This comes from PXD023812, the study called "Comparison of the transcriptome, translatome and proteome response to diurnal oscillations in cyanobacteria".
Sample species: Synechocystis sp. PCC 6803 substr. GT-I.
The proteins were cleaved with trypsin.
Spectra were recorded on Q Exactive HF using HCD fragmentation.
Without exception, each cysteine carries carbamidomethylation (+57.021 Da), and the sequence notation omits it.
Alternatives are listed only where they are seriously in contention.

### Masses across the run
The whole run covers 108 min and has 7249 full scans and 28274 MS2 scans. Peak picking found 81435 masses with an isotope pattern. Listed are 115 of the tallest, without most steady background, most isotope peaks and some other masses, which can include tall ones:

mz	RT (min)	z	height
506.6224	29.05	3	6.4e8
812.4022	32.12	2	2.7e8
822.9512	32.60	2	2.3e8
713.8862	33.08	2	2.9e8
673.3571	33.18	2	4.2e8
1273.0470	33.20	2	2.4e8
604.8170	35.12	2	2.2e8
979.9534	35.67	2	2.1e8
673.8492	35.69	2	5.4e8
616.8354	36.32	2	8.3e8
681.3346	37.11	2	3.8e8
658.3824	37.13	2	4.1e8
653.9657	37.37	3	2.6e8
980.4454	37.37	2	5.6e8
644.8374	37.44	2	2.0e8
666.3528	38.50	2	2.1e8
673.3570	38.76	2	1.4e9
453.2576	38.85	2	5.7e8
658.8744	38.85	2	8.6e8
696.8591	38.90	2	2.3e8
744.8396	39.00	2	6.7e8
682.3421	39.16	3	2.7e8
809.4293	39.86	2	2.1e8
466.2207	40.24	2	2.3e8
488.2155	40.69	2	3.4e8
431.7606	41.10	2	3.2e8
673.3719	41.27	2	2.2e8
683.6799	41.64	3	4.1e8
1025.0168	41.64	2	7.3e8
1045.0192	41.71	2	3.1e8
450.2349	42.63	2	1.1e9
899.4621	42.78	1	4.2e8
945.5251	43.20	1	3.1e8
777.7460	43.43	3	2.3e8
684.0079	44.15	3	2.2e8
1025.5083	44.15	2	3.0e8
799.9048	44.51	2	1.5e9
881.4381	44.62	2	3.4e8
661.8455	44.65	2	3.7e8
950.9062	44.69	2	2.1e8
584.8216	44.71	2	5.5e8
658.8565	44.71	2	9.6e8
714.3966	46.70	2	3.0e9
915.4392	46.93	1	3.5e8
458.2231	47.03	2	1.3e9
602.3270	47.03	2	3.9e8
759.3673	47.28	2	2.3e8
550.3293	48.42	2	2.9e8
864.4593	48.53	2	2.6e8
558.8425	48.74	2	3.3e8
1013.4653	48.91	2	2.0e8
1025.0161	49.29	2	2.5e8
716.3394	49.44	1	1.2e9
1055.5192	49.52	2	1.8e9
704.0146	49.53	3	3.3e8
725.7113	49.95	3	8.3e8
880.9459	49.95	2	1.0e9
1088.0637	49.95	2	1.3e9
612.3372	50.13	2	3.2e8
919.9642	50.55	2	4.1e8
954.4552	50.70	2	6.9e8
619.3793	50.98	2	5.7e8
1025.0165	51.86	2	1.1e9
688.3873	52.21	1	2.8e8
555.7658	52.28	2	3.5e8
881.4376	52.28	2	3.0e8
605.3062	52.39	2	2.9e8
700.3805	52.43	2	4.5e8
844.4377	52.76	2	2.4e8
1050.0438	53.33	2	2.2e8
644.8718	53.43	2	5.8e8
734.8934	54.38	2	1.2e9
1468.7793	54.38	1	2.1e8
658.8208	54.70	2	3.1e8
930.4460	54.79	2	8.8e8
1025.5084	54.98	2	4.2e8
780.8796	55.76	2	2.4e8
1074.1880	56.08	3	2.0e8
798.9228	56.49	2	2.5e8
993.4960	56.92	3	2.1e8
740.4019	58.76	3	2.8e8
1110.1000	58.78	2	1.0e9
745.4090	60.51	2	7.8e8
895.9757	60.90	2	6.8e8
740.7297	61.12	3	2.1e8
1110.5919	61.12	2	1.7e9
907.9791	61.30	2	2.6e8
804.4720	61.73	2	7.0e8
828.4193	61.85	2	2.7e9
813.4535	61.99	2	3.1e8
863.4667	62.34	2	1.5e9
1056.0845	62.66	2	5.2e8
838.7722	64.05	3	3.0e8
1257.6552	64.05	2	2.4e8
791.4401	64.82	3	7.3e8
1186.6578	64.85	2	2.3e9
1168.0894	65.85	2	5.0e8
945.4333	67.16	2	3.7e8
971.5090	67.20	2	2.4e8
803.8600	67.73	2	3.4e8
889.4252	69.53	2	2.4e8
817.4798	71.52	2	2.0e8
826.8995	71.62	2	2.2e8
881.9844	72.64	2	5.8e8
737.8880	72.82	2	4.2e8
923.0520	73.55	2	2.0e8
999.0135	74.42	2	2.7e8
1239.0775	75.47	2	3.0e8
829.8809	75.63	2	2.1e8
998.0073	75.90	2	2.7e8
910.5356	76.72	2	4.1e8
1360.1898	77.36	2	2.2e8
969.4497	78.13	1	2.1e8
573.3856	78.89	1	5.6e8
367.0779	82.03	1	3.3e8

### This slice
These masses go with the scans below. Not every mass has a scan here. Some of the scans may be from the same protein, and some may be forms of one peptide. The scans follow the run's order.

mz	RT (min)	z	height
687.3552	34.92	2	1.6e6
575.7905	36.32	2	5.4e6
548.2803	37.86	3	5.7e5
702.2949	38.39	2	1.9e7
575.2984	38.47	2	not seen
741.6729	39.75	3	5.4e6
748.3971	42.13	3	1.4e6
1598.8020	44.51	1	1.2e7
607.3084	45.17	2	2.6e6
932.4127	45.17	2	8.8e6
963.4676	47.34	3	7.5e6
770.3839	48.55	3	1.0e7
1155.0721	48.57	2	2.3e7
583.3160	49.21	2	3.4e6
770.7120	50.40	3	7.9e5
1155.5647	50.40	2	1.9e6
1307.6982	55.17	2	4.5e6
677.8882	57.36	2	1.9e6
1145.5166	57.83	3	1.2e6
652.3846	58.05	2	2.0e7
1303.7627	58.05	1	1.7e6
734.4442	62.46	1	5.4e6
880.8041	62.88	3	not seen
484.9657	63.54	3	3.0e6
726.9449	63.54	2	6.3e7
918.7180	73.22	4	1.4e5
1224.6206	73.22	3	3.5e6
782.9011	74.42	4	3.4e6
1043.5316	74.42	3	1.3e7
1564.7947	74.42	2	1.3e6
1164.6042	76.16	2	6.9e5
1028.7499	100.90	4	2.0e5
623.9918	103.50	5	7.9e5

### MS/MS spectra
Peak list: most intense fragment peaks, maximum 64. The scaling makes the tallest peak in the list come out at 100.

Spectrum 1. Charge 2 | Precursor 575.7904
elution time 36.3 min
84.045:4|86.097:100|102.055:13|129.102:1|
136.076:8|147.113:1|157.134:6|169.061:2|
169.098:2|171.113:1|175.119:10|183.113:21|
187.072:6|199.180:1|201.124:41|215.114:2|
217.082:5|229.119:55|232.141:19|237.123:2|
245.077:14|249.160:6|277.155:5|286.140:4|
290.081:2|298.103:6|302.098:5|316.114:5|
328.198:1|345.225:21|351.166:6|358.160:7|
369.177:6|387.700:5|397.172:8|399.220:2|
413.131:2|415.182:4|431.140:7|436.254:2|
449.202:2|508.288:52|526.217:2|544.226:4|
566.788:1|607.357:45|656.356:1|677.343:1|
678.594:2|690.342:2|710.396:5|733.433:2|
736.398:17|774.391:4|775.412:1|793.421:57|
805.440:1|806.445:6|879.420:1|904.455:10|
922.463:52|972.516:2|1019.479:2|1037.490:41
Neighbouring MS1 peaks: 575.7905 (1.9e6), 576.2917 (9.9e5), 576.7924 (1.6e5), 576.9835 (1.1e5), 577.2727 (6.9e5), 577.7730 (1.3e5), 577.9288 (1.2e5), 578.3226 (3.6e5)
Candidate sequences:
  LN[+0.9840]EGEVYLGR [99%]
Peaks accounted for: imm. E-H2O = 84.045, imm. L/I = 86.097, imm. E = 102.055, imm. Y = 136.076, int. EG-H2O = 169.061, int. LG = 171.113, y1 = 175.119, int. EG = 187.072, a2 = 201.124, y2-NH3 = 215.114, int. N[+0.9840]E-CO = 217.082, b2 = 229.119, y2 = 232.141, int. N[+0.9840]E = 245.077, int. YL-CO = 249.160, int. YL = 277.155, int. GEV = 286.140, int. EGE-H2O = 298.103, int. N[+0.9840]EG = 302.098, int. EGE = 316.114, y3-NH3 = 328.198, y3 = 345.225, b3 = 358.160, b4-H2O = 397.172, b4 = 415.182, int. N[+0.9840]EGE = 431.140, int. GEVY = 449.202, y4 = 508.288, b5-H2O = 526.217, b5 = 544.226, p-H2O 2+ = 566.788, y5 = 607.357, y6 = 736.398, y7-H2O = 775.412, y7 = 793.421, y8-H2O = 904.455, y8 = 922.463, y9-H2O = 1019.479, y9 = 1037.490

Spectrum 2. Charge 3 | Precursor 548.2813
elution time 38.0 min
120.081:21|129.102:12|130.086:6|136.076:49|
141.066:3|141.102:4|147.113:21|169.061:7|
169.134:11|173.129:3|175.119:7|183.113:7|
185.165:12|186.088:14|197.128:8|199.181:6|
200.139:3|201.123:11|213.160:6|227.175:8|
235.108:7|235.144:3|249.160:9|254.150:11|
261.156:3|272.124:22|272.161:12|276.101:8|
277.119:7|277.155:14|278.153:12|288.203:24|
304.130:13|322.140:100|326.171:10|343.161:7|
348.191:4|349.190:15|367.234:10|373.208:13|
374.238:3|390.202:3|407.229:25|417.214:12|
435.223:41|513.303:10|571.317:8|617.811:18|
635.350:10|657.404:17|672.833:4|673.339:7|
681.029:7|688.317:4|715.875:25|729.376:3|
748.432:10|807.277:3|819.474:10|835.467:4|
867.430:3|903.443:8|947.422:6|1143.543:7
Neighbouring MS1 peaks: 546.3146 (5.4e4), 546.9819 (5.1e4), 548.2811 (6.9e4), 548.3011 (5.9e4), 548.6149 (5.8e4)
Candidate sequences:
  ANLNDLVSKAEDPEK [90%]
Peaks accounted for: y1-H2O = 129.102, y1-NH3 = 130.086, y1 = 147.113, b2-NH3 = 169.061, b2 = 186.088, y3 = 373.208, y12 2+ = 672.833, y6 = 688.317, y13 2+ = 729.376, y8 = 903.443

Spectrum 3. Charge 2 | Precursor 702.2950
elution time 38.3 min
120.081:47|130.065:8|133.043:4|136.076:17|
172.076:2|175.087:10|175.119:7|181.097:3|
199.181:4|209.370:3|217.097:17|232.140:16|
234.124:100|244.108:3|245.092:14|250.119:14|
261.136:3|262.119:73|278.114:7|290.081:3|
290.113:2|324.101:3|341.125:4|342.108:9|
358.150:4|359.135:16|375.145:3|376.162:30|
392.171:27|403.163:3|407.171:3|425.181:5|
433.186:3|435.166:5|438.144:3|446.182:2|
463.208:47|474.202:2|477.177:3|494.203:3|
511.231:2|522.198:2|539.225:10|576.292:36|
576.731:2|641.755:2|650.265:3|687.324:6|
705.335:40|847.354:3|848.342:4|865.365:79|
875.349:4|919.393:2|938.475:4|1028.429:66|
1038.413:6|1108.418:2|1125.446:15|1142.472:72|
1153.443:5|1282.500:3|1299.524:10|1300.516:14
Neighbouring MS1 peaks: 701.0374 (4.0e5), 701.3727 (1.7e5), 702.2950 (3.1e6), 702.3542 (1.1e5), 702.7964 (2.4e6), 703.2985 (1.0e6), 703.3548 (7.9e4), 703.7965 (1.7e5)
Candidate sequences:
  NFNYCELACGR [99%]
Peaks accounted for: imm. F = 120.081, imm. C(cam) = 133.043, imm. Y = 136.076, y1 = 175.119, y2 = 232.140, a2 = 234.124, b2-H2O = 244.108, b2-NH3 = 245.092, int. NY-CO = 250.119, b2 = 262.119, int. NY = 278.114, int. CE = 290.081, int. YC = 324.101, b3-H2O = 358.150, b3-NH3 = 359.135, y3-NH3 = 375.145, b3 = 376.162, y3 = 392.171, int. CEL = 403.163, int. FNY = 425.181, y7 2+ = 433.186, int. NYC = 438.144, y4-NH3 = 446.182, y4 = 463.208, int. CELA = 474.202, a4 = 511.231, b4-NH3 = 522.198, b4 = 539.225, y5 = 576.292, y6-H2O = 687.324, y6 = 705.335, y7-H2O = 847.354, y7-NH3 = 848.342, y7 = 865.365, y8 = 1028.429, y9-NH3 = 1125.446, y9 = 1142.472

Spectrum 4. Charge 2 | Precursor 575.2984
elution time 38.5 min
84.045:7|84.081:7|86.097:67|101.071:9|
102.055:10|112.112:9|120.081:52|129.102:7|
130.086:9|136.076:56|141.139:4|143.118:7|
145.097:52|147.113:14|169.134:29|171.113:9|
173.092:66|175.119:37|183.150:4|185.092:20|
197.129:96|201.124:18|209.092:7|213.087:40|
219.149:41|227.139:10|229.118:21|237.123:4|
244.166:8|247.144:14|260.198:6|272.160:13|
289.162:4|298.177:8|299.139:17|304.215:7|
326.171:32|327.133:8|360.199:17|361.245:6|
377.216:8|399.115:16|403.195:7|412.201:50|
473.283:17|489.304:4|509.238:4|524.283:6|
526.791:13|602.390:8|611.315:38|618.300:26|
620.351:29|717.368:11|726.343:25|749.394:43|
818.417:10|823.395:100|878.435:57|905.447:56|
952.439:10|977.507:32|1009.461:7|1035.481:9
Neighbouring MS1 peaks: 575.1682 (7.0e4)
Candidate sequences:
  TAVEEFIANR [99%]
Peaks accounted for: imm. E-H2O = 84.045, imm. L/I = 86.097, imm. E = 102.055, imm. F = 120.081, a2 = 145.097, b2 = 173.092, y1 = 175.119, a3 = 244.166, b3 = 272.160, y2 = 289.162, y3 = 360.199, y4 = 473.283, y5 = 620.351, y6 = 749.394, y7 = 878.435, y8 = 977.507

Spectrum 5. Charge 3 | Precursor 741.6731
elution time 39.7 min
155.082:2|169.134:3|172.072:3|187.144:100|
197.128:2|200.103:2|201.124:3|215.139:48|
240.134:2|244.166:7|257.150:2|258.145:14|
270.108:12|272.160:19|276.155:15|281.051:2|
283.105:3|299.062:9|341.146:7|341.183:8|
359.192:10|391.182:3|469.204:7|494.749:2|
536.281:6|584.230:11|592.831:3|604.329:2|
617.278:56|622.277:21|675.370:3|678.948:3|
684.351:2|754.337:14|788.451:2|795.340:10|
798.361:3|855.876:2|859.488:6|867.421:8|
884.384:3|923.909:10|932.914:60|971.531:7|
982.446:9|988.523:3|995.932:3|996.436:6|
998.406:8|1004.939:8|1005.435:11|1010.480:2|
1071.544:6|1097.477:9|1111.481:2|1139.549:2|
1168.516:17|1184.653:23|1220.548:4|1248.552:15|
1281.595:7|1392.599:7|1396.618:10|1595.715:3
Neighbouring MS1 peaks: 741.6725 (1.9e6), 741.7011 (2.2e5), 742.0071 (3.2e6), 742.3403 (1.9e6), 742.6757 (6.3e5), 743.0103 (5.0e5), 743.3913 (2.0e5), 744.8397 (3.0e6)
Candidate sequences:
  TLGSPGDAQDLADDLHPEDEK [99%]
Peaks accounted for: int. PG = 155.082, a2 = 187.144, b2-H2O = 197.128, int. AQ = 200.103, b2 = 215.139, a3 = 244.166, y2-H2O = 258.145, int. PGD = 270.108, b3 = 272.160, y2 = 276.155, int. PGDA = 341.146, b4-H2O = 341.183, b4 = 359.192, y3 = 391.182, int. PGDAQ = 469.204, int. PGDAQD = 584.230, y5 = 617.278, y6 = 754.337, y14 2+ = 798.361, y15 2+ = 855.876, y7 = 867.421, y16 2+ = 884.384, y17-H2O 2+ = 923.909, y17 2+ = 932.914, y8 = 982.446, y19-H2O 2+ = 995.932, y19-NH3 2+ = 996.436, y19 2+ = 1004.939, y19 2+ M+1 = 1005.435, y9 = 1097.477, y10 = 1168.516, y11 = 1281.595, y12 = 1396.618, y14 = 1595.715

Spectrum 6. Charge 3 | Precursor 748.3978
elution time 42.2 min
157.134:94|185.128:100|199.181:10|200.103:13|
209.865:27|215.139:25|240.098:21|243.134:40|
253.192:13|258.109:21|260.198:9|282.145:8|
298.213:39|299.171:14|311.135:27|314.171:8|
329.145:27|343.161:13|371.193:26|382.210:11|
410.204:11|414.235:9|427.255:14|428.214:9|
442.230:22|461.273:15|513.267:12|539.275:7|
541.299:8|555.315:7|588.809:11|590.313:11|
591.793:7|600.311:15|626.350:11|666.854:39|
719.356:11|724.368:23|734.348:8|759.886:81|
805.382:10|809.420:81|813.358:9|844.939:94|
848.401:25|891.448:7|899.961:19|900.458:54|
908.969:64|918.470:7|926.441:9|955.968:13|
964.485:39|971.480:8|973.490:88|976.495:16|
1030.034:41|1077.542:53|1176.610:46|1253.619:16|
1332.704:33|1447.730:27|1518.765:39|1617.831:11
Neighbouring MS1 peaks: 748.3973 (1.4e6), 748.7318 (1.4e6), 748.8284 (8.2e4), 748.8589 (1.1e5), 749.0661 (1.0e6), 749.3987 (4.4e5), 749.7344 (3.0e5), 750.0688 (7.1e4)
Candidate sequences:
  ALIEQAVADGVVTKEEESNIK [99%]
Peaks accounted for: a2 = 157.134, b2 = 185.128, int. QA = 200.103, int. IE-CO = 215.139, int. EQ-H2O = 240.098, int. IE = 243.134, int. EQ = 258.109, y2 = 260.198, b3 = 298.213, int. QAV = 299.171, int. EQA-H2O = 311.135, int. EQA = 329.145, int. VADG = 343.161, int. IEQ = 371.193, b4 = 427.255, int. EQAV = 428.214, int. IEQA = 442.230, y4 = 461.273, y9 2+ = 539.275, b5 = 555.315, y10 2+ = 588.809, y5 = 590.313, b6 = 626.350, y12 2+ = 666.854, y6 = 719.356, y13 2+ = 724.368, y14 2+ = 759.886, y15 2+ = 809.420, y16 2+ = 844.939, y7 = 848.401, y17-H2O 2+ = 899.961, y17-NH3 2+ = 900.458, y17 2+ = 908.969, y18-H2O 2+ = 964.485, y18 2+ = 973.490, y8 = 976.495, y19 2+ = 1030.034, y9 = 1077.542, y10 = 1176.610, y12 = 1332.704, y13 = 1447.730, y14 = 1518.765, y15 = 1617.831

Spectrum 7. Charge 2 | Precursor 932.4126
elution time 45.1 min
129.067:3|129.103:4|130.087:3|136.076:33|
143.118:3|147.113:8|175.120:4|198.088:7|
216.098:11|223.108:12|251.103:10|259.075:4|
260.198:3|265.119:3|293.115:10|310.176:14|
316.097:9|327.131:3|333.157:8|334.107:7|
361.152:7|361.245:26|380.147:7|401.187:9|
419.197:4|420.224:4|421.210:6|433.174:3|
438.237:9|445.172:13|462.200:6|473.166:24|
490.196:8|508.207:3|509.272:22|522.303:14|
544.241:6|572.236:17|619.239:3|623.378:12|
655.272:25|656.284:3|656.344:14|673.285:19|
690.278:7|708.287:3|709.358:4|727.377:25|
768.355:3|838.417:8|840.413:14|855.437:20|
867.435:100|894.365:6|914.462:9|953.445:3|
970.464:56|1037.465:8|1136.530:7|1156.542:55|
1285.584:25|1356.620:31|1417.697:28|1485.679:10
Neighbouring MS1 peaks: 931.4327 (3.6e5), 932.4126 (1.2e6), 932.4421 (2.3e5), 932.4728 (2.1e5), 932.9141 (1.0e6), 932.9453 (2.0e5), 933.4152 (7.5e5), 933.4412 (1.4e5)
Candidate sequences: none found

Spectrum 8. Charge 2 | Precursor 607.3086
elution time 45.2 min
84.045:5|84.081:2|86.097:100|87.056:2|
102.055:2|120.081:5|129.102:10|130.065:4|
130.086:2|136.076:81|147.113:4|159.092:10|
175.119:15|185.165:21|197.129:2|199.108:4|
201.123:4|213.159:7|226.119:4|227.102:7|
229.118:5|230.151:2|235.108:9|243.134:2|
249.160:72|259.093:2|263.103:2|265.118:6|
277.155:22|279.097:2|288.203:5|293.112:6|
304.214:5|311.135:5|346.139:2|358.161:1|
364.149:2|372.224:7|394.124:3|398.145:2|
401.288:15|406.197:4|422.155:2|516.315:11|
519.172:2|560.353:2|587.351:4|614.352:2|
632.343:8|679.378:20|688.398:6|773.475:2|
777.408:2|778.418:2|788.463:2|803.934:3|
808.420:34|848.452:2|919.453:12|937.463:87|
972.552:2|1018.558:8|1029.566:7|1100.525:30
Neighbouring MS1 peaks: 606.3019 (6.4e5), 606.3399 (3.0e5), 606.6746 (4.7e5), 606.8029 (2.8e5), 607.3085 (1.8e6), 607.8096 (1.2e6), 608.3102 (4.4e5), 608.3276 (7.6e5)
Candidate sequences:
  IYEEYDLLR [99%]
Peaks accounted for: imm. E-H2O = 84.045, imm. L/I = 86.097, imm. E = 102.055, imm. Y = 136.076, y1 = 175.119, int. DL-CO = 201.123, int. DL = 229.118, a2 = 249.160, int. EE = 259.093, int. YE-CO = 265.118, b2 = 277.155, int. YD = 279.097, y2 = 288.203, int. YE = 293.112, y3 = 401.288, b3 = 406.197, int. YEE = 422.155, y4 = 516.315, y5 = 679.378, y6 = 808.420, y7-H2O = 919.453, y7 = 937.463, y8 = 1100.525

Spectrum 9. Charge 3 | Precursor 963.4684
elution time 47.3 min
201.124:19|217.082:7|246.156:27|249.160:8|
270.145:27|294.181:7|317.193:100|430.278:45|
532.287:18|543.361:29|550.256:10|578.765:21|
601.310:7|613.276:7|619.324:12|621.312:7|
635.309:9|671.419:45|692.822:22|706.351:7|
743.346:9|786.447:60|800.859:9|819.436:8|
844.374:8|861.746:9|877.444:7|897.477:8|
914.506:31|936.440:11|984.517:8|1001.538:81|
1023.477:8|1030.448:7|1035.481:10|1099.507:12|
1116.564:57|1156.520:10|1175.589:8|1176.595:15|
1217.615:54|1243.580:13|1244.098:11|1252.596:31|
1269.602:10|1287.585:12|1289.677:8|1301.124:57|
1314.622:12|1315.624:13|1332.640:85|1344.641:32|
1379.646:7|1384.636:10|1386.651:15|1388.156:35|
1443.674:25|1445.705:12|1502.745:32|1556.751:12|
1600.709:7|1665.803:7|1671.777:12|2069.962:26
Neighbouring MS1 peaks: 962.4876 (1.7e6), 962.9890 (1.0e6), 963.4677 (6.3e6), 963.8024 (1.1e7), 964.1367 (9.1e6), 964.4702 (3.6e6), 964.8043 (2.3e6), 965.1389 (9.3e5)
Candidate sequences:
  ISSPPVTHPCFYGIDTDSQDQLIAAR [99%]
Peaks accounted for: b2 = 201.124, int. DT = 217.082, y2 = 246.156, b3-H2O = 270.145, int. PPV = 294.181, y3 = 317.193, y4 = 430.278, int. PPVTH = 532.287, y5 = 543.361, y6 = 671.419, y7 = 786.447, b8 = 819.436, y8-NH3 = 897.477, y8 = 914.506, y9-NH3 = 984.517, y9 = 1001.538, y18 2+ = 1035.481, y10 = 1116.564, y11 = 1217.615, y22 2+ = 1252.596, y23 2+ = 1301.124, y12-H2O = 1314.622, y12-NH3 = 1315.624, y12 = 1332.640, y24 2+ = 1344.641, y25-NH3 2+ = 1379.646, b12 = 1386.651, y25 2+ = 1388.156, b13 = 1443.674, y14 = 1502.745, b14 = 1556.751, y15 = 1665.803, b15 = 1671.777, y18 = 2069.962

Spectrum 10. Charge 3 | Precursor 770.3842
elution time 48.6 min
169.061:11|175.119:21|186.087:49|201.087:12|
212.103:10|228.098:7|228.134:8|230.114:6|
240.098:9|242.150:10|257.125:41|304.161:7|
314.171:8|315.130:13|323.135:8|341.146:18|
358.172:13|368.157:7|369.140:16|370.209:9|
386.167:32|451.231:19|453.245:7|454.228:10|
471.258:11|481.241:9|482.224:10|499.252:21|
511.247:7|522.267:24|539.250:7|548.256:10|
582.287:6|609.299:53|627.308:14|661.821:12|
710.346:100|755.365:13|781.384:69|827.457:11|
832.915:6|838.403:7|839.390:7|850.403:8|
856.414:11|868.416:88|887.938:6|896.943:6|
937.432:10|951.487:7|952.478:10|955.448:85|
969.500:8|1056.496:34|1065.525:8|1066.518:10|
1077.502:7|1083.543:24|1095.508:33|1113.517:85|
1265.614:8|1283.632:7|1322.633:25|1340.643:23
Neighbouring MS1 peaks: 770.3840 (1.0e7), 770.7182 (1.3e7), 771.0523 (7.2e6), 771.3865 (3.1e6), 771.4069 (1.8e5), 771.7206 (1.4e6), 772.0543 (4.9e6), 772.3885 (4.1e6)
Candidate sequences:
  ANAELQQTLGGLGTSSATSAFER [99%]
Peaks accounted for: b2-NH3 = 169.061, y1 = 175.119, b2 = 186.087, int. AE = 201.087, int. QT-H2O = 212.103, int. LGG = 228.134, int. QT = 230.114, b3-NH3 = 240.098, int. LQ = 242.150, b3 = 257.125, y2 = 304.161, int. AEL = 314.171, int. NAE = 315.130, a4 = 358.172, b4-H2O = 368.157, b4-NH3 = 369.140, int. LQQ = 370.209, b4 = 386.167, y3 = 451.231, a5 = 471.258, b5-H2O = 481.241, b5-NH3 = 482.224, b5 = 499.252, y4 = 522.267, y11-H2O 2+ = 548.256, y5 = 609.299, b6 = 627.308, y14-H2O 2+ = 661.821, y6 = 710.346, b7 = 755.365, y7 = 781.384, y17-H2O 2+ = 832.915, b8-H2O = 838.403, b8-NH3 = 839.390, y8-H2O = 850.403, b8 = 856.414, y8 = 868.416, y18-H2O 2+ = 896.943, y9-H2O = 937.432, b9-H2O = 951.487, b9-NH3 = 952.478, y9 = 955.448, b9 = 969.500, y10 = 1056.496, b11-H2O = 1065.525, b11-NH3 = 1066.518, b11 = 1083.543, y11-H2O = 1095.508, y11 = 1113.517, y13-H2O = 1265.614, y13 = 1283.632, y14-H2O = 1322.633, y14 = 1340.643

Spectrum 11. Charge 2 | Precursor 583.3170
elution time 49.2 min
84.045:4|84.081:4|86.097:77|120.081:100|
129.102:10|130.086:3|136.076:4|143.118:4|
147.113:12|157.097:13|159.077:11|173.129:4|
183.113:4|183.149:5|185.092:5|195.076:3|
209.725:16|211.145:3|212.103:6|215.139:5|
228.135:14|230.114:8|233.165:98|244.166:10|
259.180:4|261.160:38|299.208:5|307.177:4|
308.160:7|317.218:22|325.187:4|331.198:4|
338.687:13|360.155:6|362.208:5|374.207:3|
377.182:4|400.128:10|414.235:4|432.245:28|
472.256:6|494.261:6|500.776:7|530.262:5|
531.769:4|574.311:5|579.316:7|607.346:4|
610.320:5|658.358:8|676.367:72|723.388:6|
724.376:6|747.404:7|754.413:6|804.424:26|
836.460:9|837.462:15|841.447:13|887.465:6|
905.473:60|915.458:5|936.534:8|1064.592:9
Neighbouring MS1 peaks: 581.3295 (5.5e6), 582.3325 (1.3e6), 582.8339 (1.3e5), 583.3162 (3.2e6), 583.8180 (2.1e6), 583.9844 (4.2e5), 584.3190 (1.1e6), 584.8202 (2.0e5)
Candidate sequences:
  NPLSFIYSPK [99%]
Peaks accounted for: imm. K-NH3 = 84.081, imm. L/I = 86.097, imm. F = 120.081, y1-H2O = 129.102, y1-NH3 = 130.086, imm. Y = 136.076, y1 = 147.113, b2-NH3 = 195.076, b2 = 212.103, y2 = 244.166, b3-H2O = 307.177, b3-NH3 = 308.160, b3 = 325.187, y3 = 331.198, y4 = 494.261, p-H2O 2+ = 574.311, y5 = 607.346, y6 = 754.413, y7 = 841.447

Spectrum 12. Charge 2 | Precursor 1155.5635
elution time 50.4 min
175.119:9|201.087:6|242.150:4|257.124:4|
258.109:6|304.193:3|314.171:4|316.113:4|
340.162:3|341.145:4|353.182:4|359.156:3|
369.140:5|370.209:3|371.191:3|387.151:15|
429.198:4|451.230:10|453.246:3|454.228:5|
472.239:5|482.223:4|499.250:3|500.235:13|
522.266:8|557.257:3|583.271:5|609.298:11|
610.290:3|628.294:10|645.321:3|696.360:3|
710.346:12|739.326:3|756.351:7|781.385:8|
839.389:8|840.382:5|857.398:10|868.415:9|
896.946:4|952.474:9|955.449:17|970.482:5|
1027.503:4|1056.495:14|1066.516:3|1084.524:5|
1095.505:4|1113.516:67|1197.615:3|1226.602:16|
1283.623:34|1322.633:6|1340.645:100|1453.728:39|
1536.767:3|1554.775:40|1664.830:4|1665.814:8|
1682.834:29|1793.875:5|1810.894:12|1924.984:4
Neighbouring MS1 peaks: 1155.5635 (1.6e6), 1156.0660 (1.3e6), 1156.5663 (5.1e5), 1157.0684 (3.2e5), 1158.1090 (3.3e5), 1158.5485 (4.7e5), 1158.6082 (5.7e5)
Against scan 10, the neutral mass is about 0.98 Da heavier. Shared peaks include scan 10's y6, y7, y8, y9, y10, y11, y13 and y14. Shifted by that mass: that scan's b3 to 258.109, b4 to 387.151, b5 to 500.235, b6 to 628.294, b7 to 756.351.
Candidate sequences:
  AN[+0.9840]AELQQTLGGLGTSSATSAFER [95%]
Peaks accounted for: y1 = 175.119, int. AE = 201.087, int. LQ = 242.150, int. QQ = 257.124, b3 = 258.109, int. AEL = 314.171, int. N[+0.9840]AE = 316.113, int. ELQ-H2O = 353.182, a4 = 359.156, b4-H2O = 369.140, int. LQQ = 370.209, int. ELQ = 371.191, b4 = 387.151, int. N[+0.9840]AEL = 429.198, y3 = 451.230, a5 = 472.239, b5-H2O = 482.223, int. ELQQ = 499.250, b5 = 500.235, y4 = 522.266, y11 2+ = 557.257, y5 = 609.298, b6 = 628.294, y6 = 710.346, b7-NH3 = 739.326, b7 = 756.351, y7 = 781.385, b8-H2O = 839.389, b8 = 857.398, y8 = 868.415, y18-H2O 2+ = 896.946, b9-H2O = 952.474, y9 = 955.449, b9 = 970.482, b10 = 1027.503, y10 = 1056.495, b11-H2O = 1066.516, b11 = 1084.524, y11-H2O = 1095.505, y11 = 1113.516, b12 = 1197.615, y12 = 1226.602, y13 = 1283.623, y14-H2O = 1322.633, y14 = 1340.645, y15 = 1453.728, y16-H2O = 1536.767, y16 = 1554.775, y17-H2O = 1664.830, y17-NH3 = 1665.814, y17 = 1682.834, y18-NH3 = 1793.875, y18 = 1810.894

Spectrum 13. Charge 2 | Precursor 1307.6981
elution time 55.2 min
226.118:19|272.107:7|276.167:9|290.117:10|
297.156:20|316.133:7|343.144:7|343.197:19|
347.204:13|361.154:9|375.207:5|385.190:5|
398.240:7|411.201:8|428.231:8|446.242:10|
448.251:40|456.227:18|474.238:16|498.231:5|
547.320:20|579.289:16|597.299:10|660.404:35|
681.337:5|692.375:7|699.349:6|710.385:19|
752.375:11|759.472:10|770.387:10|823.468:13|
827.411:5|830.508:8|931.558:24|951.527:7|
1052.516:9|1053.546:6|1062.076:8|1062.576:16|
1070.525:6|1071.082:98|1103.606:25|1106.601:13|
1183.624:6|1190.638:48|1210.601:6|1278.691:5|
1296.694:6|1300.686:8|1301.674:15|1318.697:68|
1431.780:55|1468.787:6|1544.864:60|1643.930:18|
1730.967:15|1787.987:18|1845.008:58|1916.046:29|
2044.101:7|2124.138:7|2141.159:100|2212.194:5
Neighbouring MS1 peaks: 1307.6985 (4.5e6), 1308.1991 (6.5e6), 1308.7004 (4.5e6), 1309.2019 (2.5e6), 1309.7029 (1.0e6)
Candidate sequences:
  MGTLAPQAGGSVLIQSGDTAVLVTATR [99%]
Peaks accounted for: int. PQ = 226.118, b3-H2O = 272.107, y2 = 276.167, b3 = 290.117, int. APQ = 297.156, int. GTLA = 343.197, y3 = 347.204, b4-H2O = 385.190, int. PQAGG = 411.201, a5 = 446.242, y4 = 448.251, b5-H2O = 456.227, b5 = 474.238, int. PQAGGS = 498.231, y5 = 547.320, y6 = 660.404, b7-H2O = 681.337, b7 = 699.349, b8-H2O = 752.375, y7 = 759.472, b8 = 770.387, b9 = 827.411, y8 = 830.508, y9 = 931.558, b12-H2O = 1052.516, y22-H2O 2+ = 1062.076, y22-NH3 2+ = 1062.576, b12 = 1070.525, y22 2+ = 1071.082, y11 = 1103.606, y23 2+ = 1106.601, b13 = 1183.624, y12 = 1190.638, b14-H2O = 1278.691, b14 = 1296.694, y13-H2O = 1300.686, y13-NH3 = 1301.674, y13 = 1318.697, y14 = 1431.780, y15 = 1544.864, y16 = 1643.930, y17 = 1730.967, y18 = 1787.987, y19 = 1845.008, y20 = 1916.046, y21 = 2044.101, y22-NH3 = 2124.138, y22 = 2141.159, y23 = 2212.194

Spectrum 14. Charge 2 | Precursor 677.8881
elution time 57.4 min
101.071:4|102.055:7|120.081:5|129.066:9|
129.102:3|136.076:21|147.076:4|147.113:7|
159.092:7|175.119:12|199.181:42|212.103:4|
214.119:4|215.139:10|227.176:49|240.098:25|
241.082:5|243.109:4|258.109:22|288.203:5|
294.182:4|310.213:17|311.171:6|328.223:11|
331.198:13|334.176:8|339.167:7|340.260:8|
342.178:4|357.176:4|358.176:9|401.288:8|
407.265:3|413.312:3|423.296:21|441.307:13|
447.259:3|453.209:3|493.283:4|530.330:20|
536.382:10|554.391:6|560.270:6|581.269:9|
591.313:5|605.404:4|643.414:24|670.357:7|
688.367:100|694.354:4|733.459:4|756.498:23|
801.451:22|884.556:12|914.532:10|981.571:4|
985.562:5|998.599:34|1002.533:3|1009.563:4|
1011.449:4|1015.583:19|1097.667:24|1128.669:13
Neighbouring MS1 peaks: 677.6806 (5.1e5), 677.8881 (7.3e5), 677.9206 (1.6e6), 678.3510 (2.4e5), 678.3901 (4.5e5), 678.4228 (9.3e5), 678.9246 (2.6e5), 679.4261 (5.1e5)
Candidate sequences:
  EQVNQLIELLR [99%]
Peaks accounted for: imm. Q = 101.071, a1 = 102.055, y1 = 175.119, b2-H2O = 240.098, b2-NH3 = 241.082, b2 = 258.109, y2 = 288.203, b3-H2O = 339.167, int. QVN = 342.178, b3 = 357.176, y3 = 401.288, b4-H2O = 453.209, y4 = 530.330, b5-H2O = 581.269, y5 = 643.414, b6-H2O = 694.354, y6 = 756.498, y7 = 884.556, y8-NH3 = 981.571, y8 = 998.599, y9 = 1097.667
Likely co-fragmented peptide: ILLTIIPPYPSK, 2+, precursor 677.92. Ions: y1 = 147.113, b2 = 227.176, y3 = 331.198, b3 = 340.260, b4 = 441.307, b5 = 554.391, y5 = 591.313, y6 = 688.367, y7 = 801.451, y8 = 914.532, y9 = 1015.583, y10 = 1128.669

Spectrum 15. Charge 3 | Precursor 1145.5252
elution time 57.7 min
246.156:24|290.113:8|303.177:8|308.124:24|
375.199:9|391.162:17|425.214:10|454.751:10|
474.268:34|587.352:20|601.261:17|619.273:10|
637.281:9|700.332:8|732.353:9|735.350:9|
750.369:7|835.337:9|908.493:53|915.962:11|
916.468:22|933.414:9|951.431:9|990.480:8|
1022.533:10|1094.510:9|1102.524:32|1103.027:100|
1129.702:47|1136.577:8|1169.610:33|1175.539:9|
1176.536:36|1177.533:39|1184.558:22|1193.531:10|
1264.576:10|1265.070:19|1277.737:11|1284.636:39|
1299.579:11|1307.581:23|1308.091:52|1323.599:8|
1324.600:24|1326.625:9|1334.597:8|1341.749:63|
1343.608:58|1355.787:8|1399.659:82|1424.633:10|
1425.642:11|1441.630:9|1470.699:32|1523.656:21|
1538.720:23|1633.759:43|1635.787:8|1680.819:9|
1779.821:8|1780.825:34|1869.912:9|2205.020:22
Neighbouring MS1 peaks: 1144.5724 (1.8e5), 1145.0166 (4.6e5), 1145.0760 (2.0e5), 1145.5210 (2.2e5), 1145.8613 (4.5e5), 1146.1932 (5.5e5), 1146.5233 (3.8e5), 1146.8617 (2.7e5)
Candidate sequences:
  GYSTNLLASCYPQAQFYAN[+0.9840]DFNPSHIVEAR [99%]
Peaks accounted for: y2 = 246.156, b3-H2O = 290.113, b3 = 308.124, y3 = 375.199, b4-H2O = 391.162, int. PQAQ = 425.214, y8 2+ = 454.751, y4 = 474.268, y5 = 587.352, b6-NH3 = 619.273, y12 2+ = 700.332, b7-NH3 = 732.353, int. PQAQFY = 735.350, y8 = 908.493, y17 2+ = 990.480, y9 = 1022.533, y19-NH3 2+ = 1094.510, y19 2+ = 1103.027, y10 = 1169.610, y20-H2O 2+ = 1175.539, y20 2+ = 1184.558, y21 2+ = 1264.576, y21 2+ M+1 = 1265.070, y11 = 1284.636, y22-NH3 2+ = 1299.579, y22 2+ = 1308.091, y23-H2O 2+ = 1334.597, y23 2+ = 1343.608, y12 = 1399.659, b25 2+ = 1424.633, y13 = 1470.699, y14 = 1633.759, y15 = 1780.825, y19 = 2205.020

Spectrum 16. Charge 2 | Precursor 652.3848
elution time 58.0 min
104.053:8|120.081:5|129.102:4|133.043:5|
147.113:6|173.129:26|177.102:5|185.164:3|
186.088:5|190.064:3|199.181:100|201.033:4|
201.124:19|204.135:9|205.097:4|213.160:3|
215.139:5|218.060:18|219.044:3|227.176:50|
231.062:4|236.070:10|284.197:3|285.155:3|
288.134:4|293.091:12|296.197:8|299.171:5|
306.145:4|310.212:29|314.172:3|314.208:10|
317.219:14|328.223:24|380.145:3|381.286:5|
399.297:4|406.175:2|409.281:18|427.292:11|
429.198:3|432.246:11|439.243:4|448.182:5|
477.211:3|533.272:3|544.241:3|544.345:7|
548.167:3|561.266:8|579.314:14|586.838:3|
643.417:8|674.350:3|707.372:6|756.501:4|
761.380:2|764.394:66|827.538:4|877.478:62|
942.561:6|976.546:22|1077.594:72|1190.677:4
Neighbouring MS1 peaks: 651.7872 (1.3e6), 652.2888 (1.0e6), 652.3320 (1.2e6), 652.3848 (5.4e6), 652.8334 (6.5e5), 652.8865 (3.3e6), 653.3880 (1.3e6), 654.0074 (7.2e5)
Candidate sequences:
  IITVLGQFDLGK [99%]
Peaks accounted for: imm. F = 120.081, y1-H2O = 129.102, y1 = 147.113, int. TV-CO = 173.129, int. VL-CO = 185.164, int. GQ = 186.088, a2 = 199.181, int. TV = 201.124, y2 = 204.135, int. VL = 213.160, int. IT = 215.139, b2 = 227.176, int. ITV-H2O = 296.197, int. LGQ = 299.171, b3-H2O = 310.212, int. ITV = 314.208, y3 = 317.219, b3 = 328.223, a4 = 399.297, b4-H2O = 409.281, b4 = 427.292, y4 = 432.246, y8 2+ = 439.243, int. GQFD = 448.182, y5 = 579.314, y11-H2O 2+ = 586.838, y6 = 707.372, y7 = 764.394, y8 = 877.478, y9 = 976.546, y10 = 1077.594, y11 = 1190.677
Likely co-fragmented peptide: GFTYDLEAIGCG, 2+, precursor 651.79. Ions: b2 = 205.097, y2 = 236.070, y3 = 293.091, b3 = 306.145, y4 = 406.175, y5 = 477.211

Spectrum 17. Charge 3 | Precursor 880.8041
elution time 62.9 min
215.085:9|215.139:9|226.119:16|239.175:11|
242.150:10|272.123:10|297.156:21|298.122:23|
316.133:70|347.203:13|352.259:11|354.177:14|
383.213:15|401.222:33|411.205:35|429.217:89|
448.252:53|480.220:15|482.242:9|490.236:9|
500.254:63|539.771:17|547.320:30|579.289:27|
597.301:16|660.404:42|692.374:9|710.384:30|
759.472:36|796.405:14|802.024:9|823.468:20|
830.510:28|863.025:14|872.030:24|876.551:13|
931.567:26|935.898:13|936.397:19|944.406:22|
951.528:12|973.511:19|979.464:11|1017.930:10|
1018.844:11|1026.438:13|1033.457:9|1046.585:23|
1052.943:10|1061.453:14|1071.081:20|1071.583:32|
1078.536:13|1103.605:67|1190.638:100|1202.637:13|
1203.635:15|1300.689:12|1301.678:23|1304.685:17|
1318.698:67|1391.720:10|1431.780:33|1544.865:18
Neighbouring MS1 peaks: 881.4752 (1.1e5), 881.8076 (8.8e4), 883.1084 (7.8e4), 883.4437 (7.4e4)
Against scan 13, the neutral mass is about 26.01 Da heavier. The peaks in common include that scan's y7, y8, y11, y12, y13, y14, y15 and y22 2+. Moved by the same mass: scan 13's b3 to 316.133, b5 to 500.254, b8 to 796.405.
Candidate sequences:
  [+26.0157]-MGTLAPQAGGSVLIQSGDTAVLVTATR [85%]
  none of these [15%]
Peaks accounted for: b2 = 215.085, int. TL = 215.139, int. PQ = 226.119, int. IQ = 242.150, int. APQ = 297.156, b3-H2O = 298.122, b3 = 316.133, y3 = 347.203, int. PQAG = 354.177, a4 = 401.222, b4-H2O = 411.205, b4 = 429.217, y4 = 448.252, b5-H2O = 482.242, b5 = 500.254, y5 = 547.320, b6 = 597.301, y6 = 660.404, y7 = 759.472, b8 = 796.405, y8 = 830.510, b11-H2O = 979.464, y10 = 1046.585, y22 2+ = 1071.081, y22 2+ M+1 = 1071.583, b12-H2O = 1078.536, y11 = 1103.605, y12 = 1190.638, y13-H2O = 1300.689, y13-NH3 = 1301.678, y13 = 1318.698, y14 = 1431.780, y15 = 1544.865

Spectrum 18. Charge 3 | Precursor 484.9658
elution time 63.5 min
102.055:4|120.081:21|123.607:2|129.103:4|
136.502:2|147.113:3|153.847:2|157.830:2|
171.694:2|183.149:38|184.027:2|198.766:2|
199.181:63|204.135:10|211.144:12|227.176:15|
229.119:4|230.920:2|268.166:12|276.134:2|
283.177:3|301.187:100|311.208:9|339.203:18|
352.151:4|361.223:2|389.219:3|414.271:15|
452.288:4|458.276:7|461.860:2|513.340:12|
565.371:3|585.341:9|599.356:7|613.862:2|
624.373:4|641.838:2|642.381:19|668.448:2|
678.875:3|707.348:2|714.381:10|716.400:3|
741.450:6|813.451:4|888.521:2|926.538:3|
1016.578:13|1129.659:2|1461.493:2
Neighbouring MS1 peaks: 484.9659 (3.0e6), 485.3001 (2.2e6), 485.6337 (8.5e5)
Candidate sequences:
  IIPIGAFVEVLPGK [99%]
Peaks accounted for: imm. E = 102.055, imm. F = 120.081, y1-H2O = 129.103, y1 = 147.113, int. IP-CO = 183.149, a2 = 199.181, y2 = 204.135, int. IP = 211.144, b2 = 227.176, int. VE = 229.119, int. PIG = 268.166, int. GAF = 276.134, y3-H2O = 283.177, y3 = 301.187, int. PIGA = 339.203, int. IGAF = 389.219, y4 = 414.271, y5 = 513.340, b6 = 565.371, int. PIGAFV = 585.341, y12 2+ = 613.862, y6-H2O = 624.373, y6 = 642.381, y7 = 741.450, y8 = 888.521, y10 = 1016.578, y11 = 1129.659

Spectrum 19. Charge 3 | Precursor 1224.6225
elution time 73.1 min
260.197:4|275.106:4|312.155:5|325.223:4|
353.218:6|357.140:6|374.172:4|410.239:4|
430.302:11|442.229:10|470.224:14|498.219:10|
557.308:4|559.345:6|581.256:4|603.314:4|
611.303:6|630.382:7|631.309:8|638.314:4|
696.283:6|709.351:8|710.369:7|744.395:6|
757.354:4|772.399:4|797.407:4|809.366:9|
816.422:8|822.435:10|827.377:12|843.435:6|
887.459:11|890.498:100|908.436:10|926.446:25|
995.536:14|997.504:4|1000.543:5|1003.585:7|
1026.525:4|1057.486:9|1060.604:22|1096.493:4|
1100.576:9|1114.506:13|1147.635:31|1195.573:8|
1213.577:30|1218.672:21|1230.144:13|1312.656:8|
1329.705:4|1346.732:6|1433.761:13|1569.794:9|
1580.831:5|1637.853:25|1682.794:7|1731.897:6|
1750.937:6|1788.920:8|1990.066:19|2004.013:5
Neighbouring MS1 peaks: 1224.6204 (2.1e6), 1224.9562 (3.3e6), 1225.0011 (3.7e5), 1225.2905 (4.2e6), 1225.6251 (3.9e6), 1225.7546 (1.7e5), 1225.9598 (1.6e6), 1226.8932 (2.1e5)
Candidate sequences:
  ESPVDADLVMGVPDSGIPAAIGFSQASGIPYAEGLIK [99%]
Peaks accounted for: y2 = 260.197, int. PVD = 312.155, int. IPAA = 353.218, int. PDSG = 357.140, int. PAAIG = 410.239, y4 = 430.302, int. PDSGI = 470.224, int. PVDAD = 498.219, int. PAAIGF = 557.308, y5 = 559.345, b6-H2O = 581.256, int. PVDADL = 611.303, y6 = 630.382, int. PYAEGL = 631.309, b7-H2O = 696.283, b8-H2O = 809.366, b8 = 827.377, y8 = 890.498, b9-H2O = 908.436, b9 = 926.446, y20 2+ = 995.536, y9 = 1003.585, b10 = 1057.486, y10 = 1060.604, b11-H2O = 1096.493, b11 = 1114.506, y11 = 1147.635, b12-H2O = 1195.573, b12 = 1213.577, y12 = 1218.672, y25 2+ = 1230.144, y13-NH3 = 1329.705, y13 = 1346.732, y14 = 1433.761, y15 = 1580.831, y16 = 1637.853, b17 = 1682.794, y17 = 1750.937, y20 = 1990.066

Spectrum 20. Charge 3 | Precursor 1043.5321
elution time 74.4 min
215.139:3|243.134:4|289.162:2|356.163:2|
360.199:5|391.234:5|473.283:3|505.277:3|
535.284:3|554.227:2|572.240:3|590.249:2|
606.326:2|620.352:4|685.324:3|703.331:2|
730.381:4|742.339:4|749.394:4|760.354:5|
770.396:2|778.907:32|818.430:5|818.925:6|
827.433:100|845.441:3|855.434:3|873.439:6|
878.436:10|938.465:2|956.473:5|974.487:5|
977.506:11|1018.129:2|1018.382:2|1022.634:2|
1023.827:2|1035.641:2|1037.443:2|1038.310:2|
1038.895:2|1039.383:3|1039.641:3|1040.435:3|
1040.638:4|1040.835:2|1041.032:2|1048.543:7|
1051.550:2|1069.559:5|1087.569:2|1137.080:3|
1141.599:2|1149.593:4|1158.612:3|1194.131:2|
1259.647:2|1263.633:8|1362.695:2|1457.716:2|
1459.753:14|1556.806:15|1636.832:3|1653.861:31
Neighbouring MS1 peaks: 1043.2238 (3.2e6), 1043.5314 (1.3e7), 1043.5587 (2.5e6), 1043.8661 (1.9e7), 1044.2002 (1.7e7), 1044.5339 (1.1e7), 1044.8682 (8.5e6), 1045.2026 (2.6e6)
Relative to scan 4, the neutral mass is about 1978.99 Da heavier. The peaks in common include that scan's y2, y3, y4, y5, y6, y7 and y8.
Candidate sequences:
  ELMTDLGITLATSEPPPVNTAVEEFIANR [99%]
Peaks accounted for: a2 = 215.139, b2 = 243.134, y2 = 289.162, b3-H2O = 356.163, y3 = 360.199, int. PPPV = 391.234, y4 = 473.283, int. PPPVN = 505.277, b5-H2O = 572.240, b5 = 590.249, int. PPPVNT = 606.326, y5 = 620.352, b6-H2O = 685.324, b6 = 703.331, y13 2+ = 730.381, b7-H2O = 742.339, y6 = 749.394, b7 = 760.354, y14-NH3 2+ = 770.396, y14 2+ = 778.907, y15-H2O 2+ = 818.430, y15-NH3 2+ = 818.925, y15 2+ = 827.433, a8 = 845.441, b8-H2O = 855.434, b8 = 873.439, y7 = 878.436, b9-H2O = 956.473, b9 = 974.487, y8 = 977.506, y9 = 1048.543, b10-H2O = 1069.559, b10 = 1087.569, y10 = 1149.593, b11 = 1158.612, b12 = 1259.647, y11 = 1263.633, y12 = 1362.695, b14-H2O = 1457.716, y13 = 1459.753, y14 = 1556.806, y15-NH3 = 1636.832, y15 = 1653.861

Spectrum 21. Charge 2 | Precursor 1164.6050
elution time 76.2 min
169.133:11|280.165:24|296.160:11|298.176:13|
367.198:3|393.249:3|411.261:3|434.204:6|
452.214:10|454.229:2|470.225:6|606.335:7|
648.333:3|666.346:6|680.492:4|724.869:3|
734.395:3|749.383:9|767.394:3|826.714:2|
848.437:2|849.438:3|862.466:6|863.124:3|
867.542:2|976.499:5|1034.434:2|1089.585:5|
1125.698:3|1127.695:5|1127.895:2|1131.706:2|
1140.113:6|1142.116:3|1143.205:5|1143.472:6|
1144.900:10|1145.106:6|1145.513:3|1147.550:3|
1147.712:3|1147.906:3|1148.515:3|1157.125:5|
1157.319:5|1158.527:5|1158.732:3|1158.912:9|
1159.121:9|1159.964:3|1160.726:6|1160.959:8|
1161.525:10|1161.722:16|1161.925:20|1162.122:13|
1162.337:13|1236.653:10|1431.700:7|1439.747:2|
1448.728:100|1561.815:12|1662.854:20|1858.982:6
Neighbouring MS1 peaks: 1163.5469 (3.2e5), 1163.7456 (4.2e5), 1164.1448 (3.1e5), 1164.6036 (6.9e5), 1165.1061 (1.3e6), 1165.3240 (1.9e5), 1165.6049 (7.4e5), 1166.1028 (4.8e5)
Candidate sequences:
  [-17.0265]-QIASSPVTLPDFLQNQGFNLR [99%]
Peaks accounted for: int. PVT-H2O = 280.165, b3 = 296.160, int. PVT = 298.176, int. PVTL = 411.261, b5-H2O = 452.214, b5 = 470.225, y5 = 606.335, b7-H2O = 648.333, b7 = 666.346, y12 2+ = 724.869, y6 = 734.395, b8-H2O = 749.383, b8 = 767.394, y7 = 848.437, b9-H2O = 862.466, y8 = 976.499, y9 = 1089.585, y10 = 1236.653, y12-NH3 = 1431.700, y12 = 1448.728, y13 = 1561.815, y14 = 1662.854, y16 = 1858.982

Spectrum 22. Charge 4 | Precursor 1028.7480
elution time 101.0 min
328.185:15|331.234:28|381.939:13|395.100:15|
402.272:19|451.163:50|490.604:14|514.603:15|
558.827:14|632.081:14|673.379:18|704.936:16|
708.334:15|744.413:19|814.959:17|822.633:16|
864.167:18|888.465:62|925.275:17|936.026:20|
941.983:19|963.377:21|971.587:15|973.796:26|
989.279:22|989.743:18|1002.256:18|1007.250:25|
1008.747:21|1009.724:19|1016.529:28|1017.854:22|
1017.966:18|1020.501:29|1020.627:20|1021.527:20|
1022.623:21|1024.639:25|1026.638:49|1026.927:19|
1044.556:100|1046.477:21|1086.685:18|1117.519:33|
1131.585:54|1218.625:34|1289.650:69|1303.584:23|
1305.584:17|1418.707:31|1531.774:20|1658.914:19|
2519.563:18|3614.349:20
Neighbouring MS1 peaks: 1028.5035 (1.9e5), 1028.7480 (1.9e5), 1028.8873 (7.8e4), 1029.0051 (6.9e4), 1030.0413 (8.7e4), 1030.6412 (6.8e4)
Candidate sequences:
  VLDMEATSQAAGELAGFGIEN[+0.9840]QFAQLEASSGVEDELAALK as its M+1 isotope [75%]
  VLDMEATSQAAGELAGFGIENQFAQ[+0.9840]LEASSGVEDELAALK as its M+1 isotope [15%]
Peaks accounted for, taking the likeliest candidate: b3 = 328.185, y3 = 331.234, y4 = 402.272, y8 = 888.465, y10 = 1044.556, b10 = 1046.477, b11 = 1117.519, y11 = 1131.585, y12 = 1218.625, y13 = 1289.650, b13 = 1303.584, y14 = 1418.707, y15 = 1531.774

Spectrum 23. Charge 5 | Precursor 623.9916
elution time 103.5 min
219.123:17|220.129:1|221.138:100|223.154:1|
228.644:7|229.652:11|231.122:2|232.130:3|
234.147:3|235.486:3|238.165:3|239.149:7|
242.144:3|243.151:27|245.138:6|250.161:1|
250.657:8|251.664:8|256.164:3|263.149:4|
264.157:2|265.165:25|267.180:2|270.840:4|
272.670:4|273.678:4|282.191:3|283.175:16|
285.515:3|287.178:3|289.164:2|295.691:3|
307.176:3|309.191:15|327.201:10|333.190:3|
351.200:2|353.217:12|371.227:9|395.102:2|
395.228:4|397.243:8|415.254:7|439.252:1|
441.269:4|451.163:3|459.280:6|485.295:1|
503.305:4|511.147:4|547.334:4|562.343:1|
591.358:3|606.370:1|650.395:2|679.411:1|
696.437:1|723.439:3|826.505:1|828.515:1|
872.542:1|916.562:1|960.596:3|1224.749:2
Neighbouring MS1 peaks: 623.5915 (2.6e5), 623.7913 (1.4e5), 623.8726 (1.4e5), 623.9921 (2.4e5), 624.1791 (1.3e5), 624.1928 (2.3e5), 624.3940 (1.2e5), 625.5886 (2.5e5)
Candidate sequences: unknown

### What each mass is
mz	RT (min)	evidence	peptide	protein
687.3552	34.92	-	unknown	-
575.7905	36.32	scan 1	LN[+0.9840]EGEVYLGR	pnp
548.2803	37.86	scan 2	ANLNDLVSKAEDPEK	vipp1
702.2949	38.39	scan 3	NFNYCELACGR	sll1526
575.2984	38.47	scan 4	TAVEEFIANR	pnp
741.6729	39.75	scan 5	TLGSPGDAQDLADDLHPEDEK	pnp
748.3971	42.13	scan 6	ALIEQAVADGVVTKEEESNIK	Ssl0832 protein (P74691)
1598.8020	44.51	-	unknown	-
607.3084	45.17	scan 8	IYEEYDLLR	Sll0023 protein (Q55658)
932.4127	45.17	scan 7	unknown	-
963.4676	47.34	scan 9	ISSPPVTHPCFYGIDTDSQDQLIAAR	purF
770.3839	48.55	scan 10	ANAELQQTLGGLGTSSATSAFER	vipp1
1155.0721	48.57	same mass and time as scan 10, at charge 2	ANAELQQTLGGLGTSSATSAFER	vipp1
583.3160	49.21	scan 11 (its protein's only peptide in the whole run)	NPLSFIYSPK	nrtB (rests on one peptide)
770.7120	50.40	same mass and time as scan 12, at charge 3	AN[+0.9840]AELQQTLGGLGTSSATSAFER	vipp1
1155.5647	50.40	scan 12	AN[+0.9840]AELQQTLGGLGTSSATSAFER	vipp1
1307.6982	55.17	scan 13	MGTLAPQAGGSVLIQSGDTAVLVTATR	pnp
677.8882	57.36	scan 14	EQVNQLIELLR	Slr0869 protein (P73765)
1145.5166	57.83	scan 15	GYSTNLLASCYPQAQFYAN[+0.9840]DFNPSHIVEAR	sll1526
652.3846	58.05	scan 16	IITVLGQFDLGK	pnp
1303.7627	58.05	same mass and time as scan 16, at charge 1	IITVLGQFDLGK	pnp
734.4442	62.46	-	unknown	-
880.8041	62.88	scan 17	[+26.0157]-MGTLAPQAGGSVLIQSGDTAVLVTATR	pnp
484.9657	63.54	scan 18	IIPIGAFVEVLPGK	pnp
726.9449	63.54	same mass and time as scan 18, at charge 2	IIPIGAFVEVLPGK	pnp
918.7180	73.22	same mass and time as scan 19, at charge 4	ESPVDADLVMGVPDSGIPAAIGFSQASGIPYAEGLIK	purF
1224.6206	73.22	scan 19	ESPVDADLVMGVPDSGIPAAIGFSQASGIPYAEGLIK	purF
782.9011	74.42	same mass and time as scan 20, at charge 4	ELMTDLGITLATSEPPPVNTAVEEFIANR	pnp
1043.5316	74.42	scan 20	ELMTDLGITLATSEPPPVNTAVEEFIANR	pnp
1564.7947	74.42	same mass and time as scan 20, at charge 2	ELMTDLGITLATSEPPPVNTAVEEFIANR	pnp
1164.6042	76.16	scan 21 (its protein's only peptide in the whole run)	[-17.0265]-QIASSPVTLPDFLQNQGFNLR	ycf40 (rests on one peptide)
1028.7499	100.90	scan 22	VLDMEATSQAAGELAGFGIEN[+0.9840]QFAQLEASSGVEDELAALK as its M+1 isotope (uncertain)	vipp1
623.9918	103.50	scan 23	unknown	-

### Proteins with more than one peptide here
- Scans 1, 4, 5, 13, 16, 17, 18 and 20: 7 peptides of Polyribonucleotide nucleotidyltransferase (pnp, P72659). These scans cover residues 19-45, 219-247, 252-263, 365-385, 630-639 and 643-656 of its 718 residues.
- Scans 2, 10, 12 and 22: 3 peptides of Membrane-associated protein Vipp1 (vipp1, Q55707). These scans cover residues 13-27, 148-170 and 175-214 of its 267 residues.
- Scans 3 and 15: 2 peptides of Uncharacterized protein sll1526 (sll1526, P74360). These scans cover residues 43-83 of its 506 residues.
- Scans 9 and 19: 2 peptides of Amidophosphoribosyltransferase (purF, Q55621). These scans cover residues 303-339 and 407-432 of its 495 residues.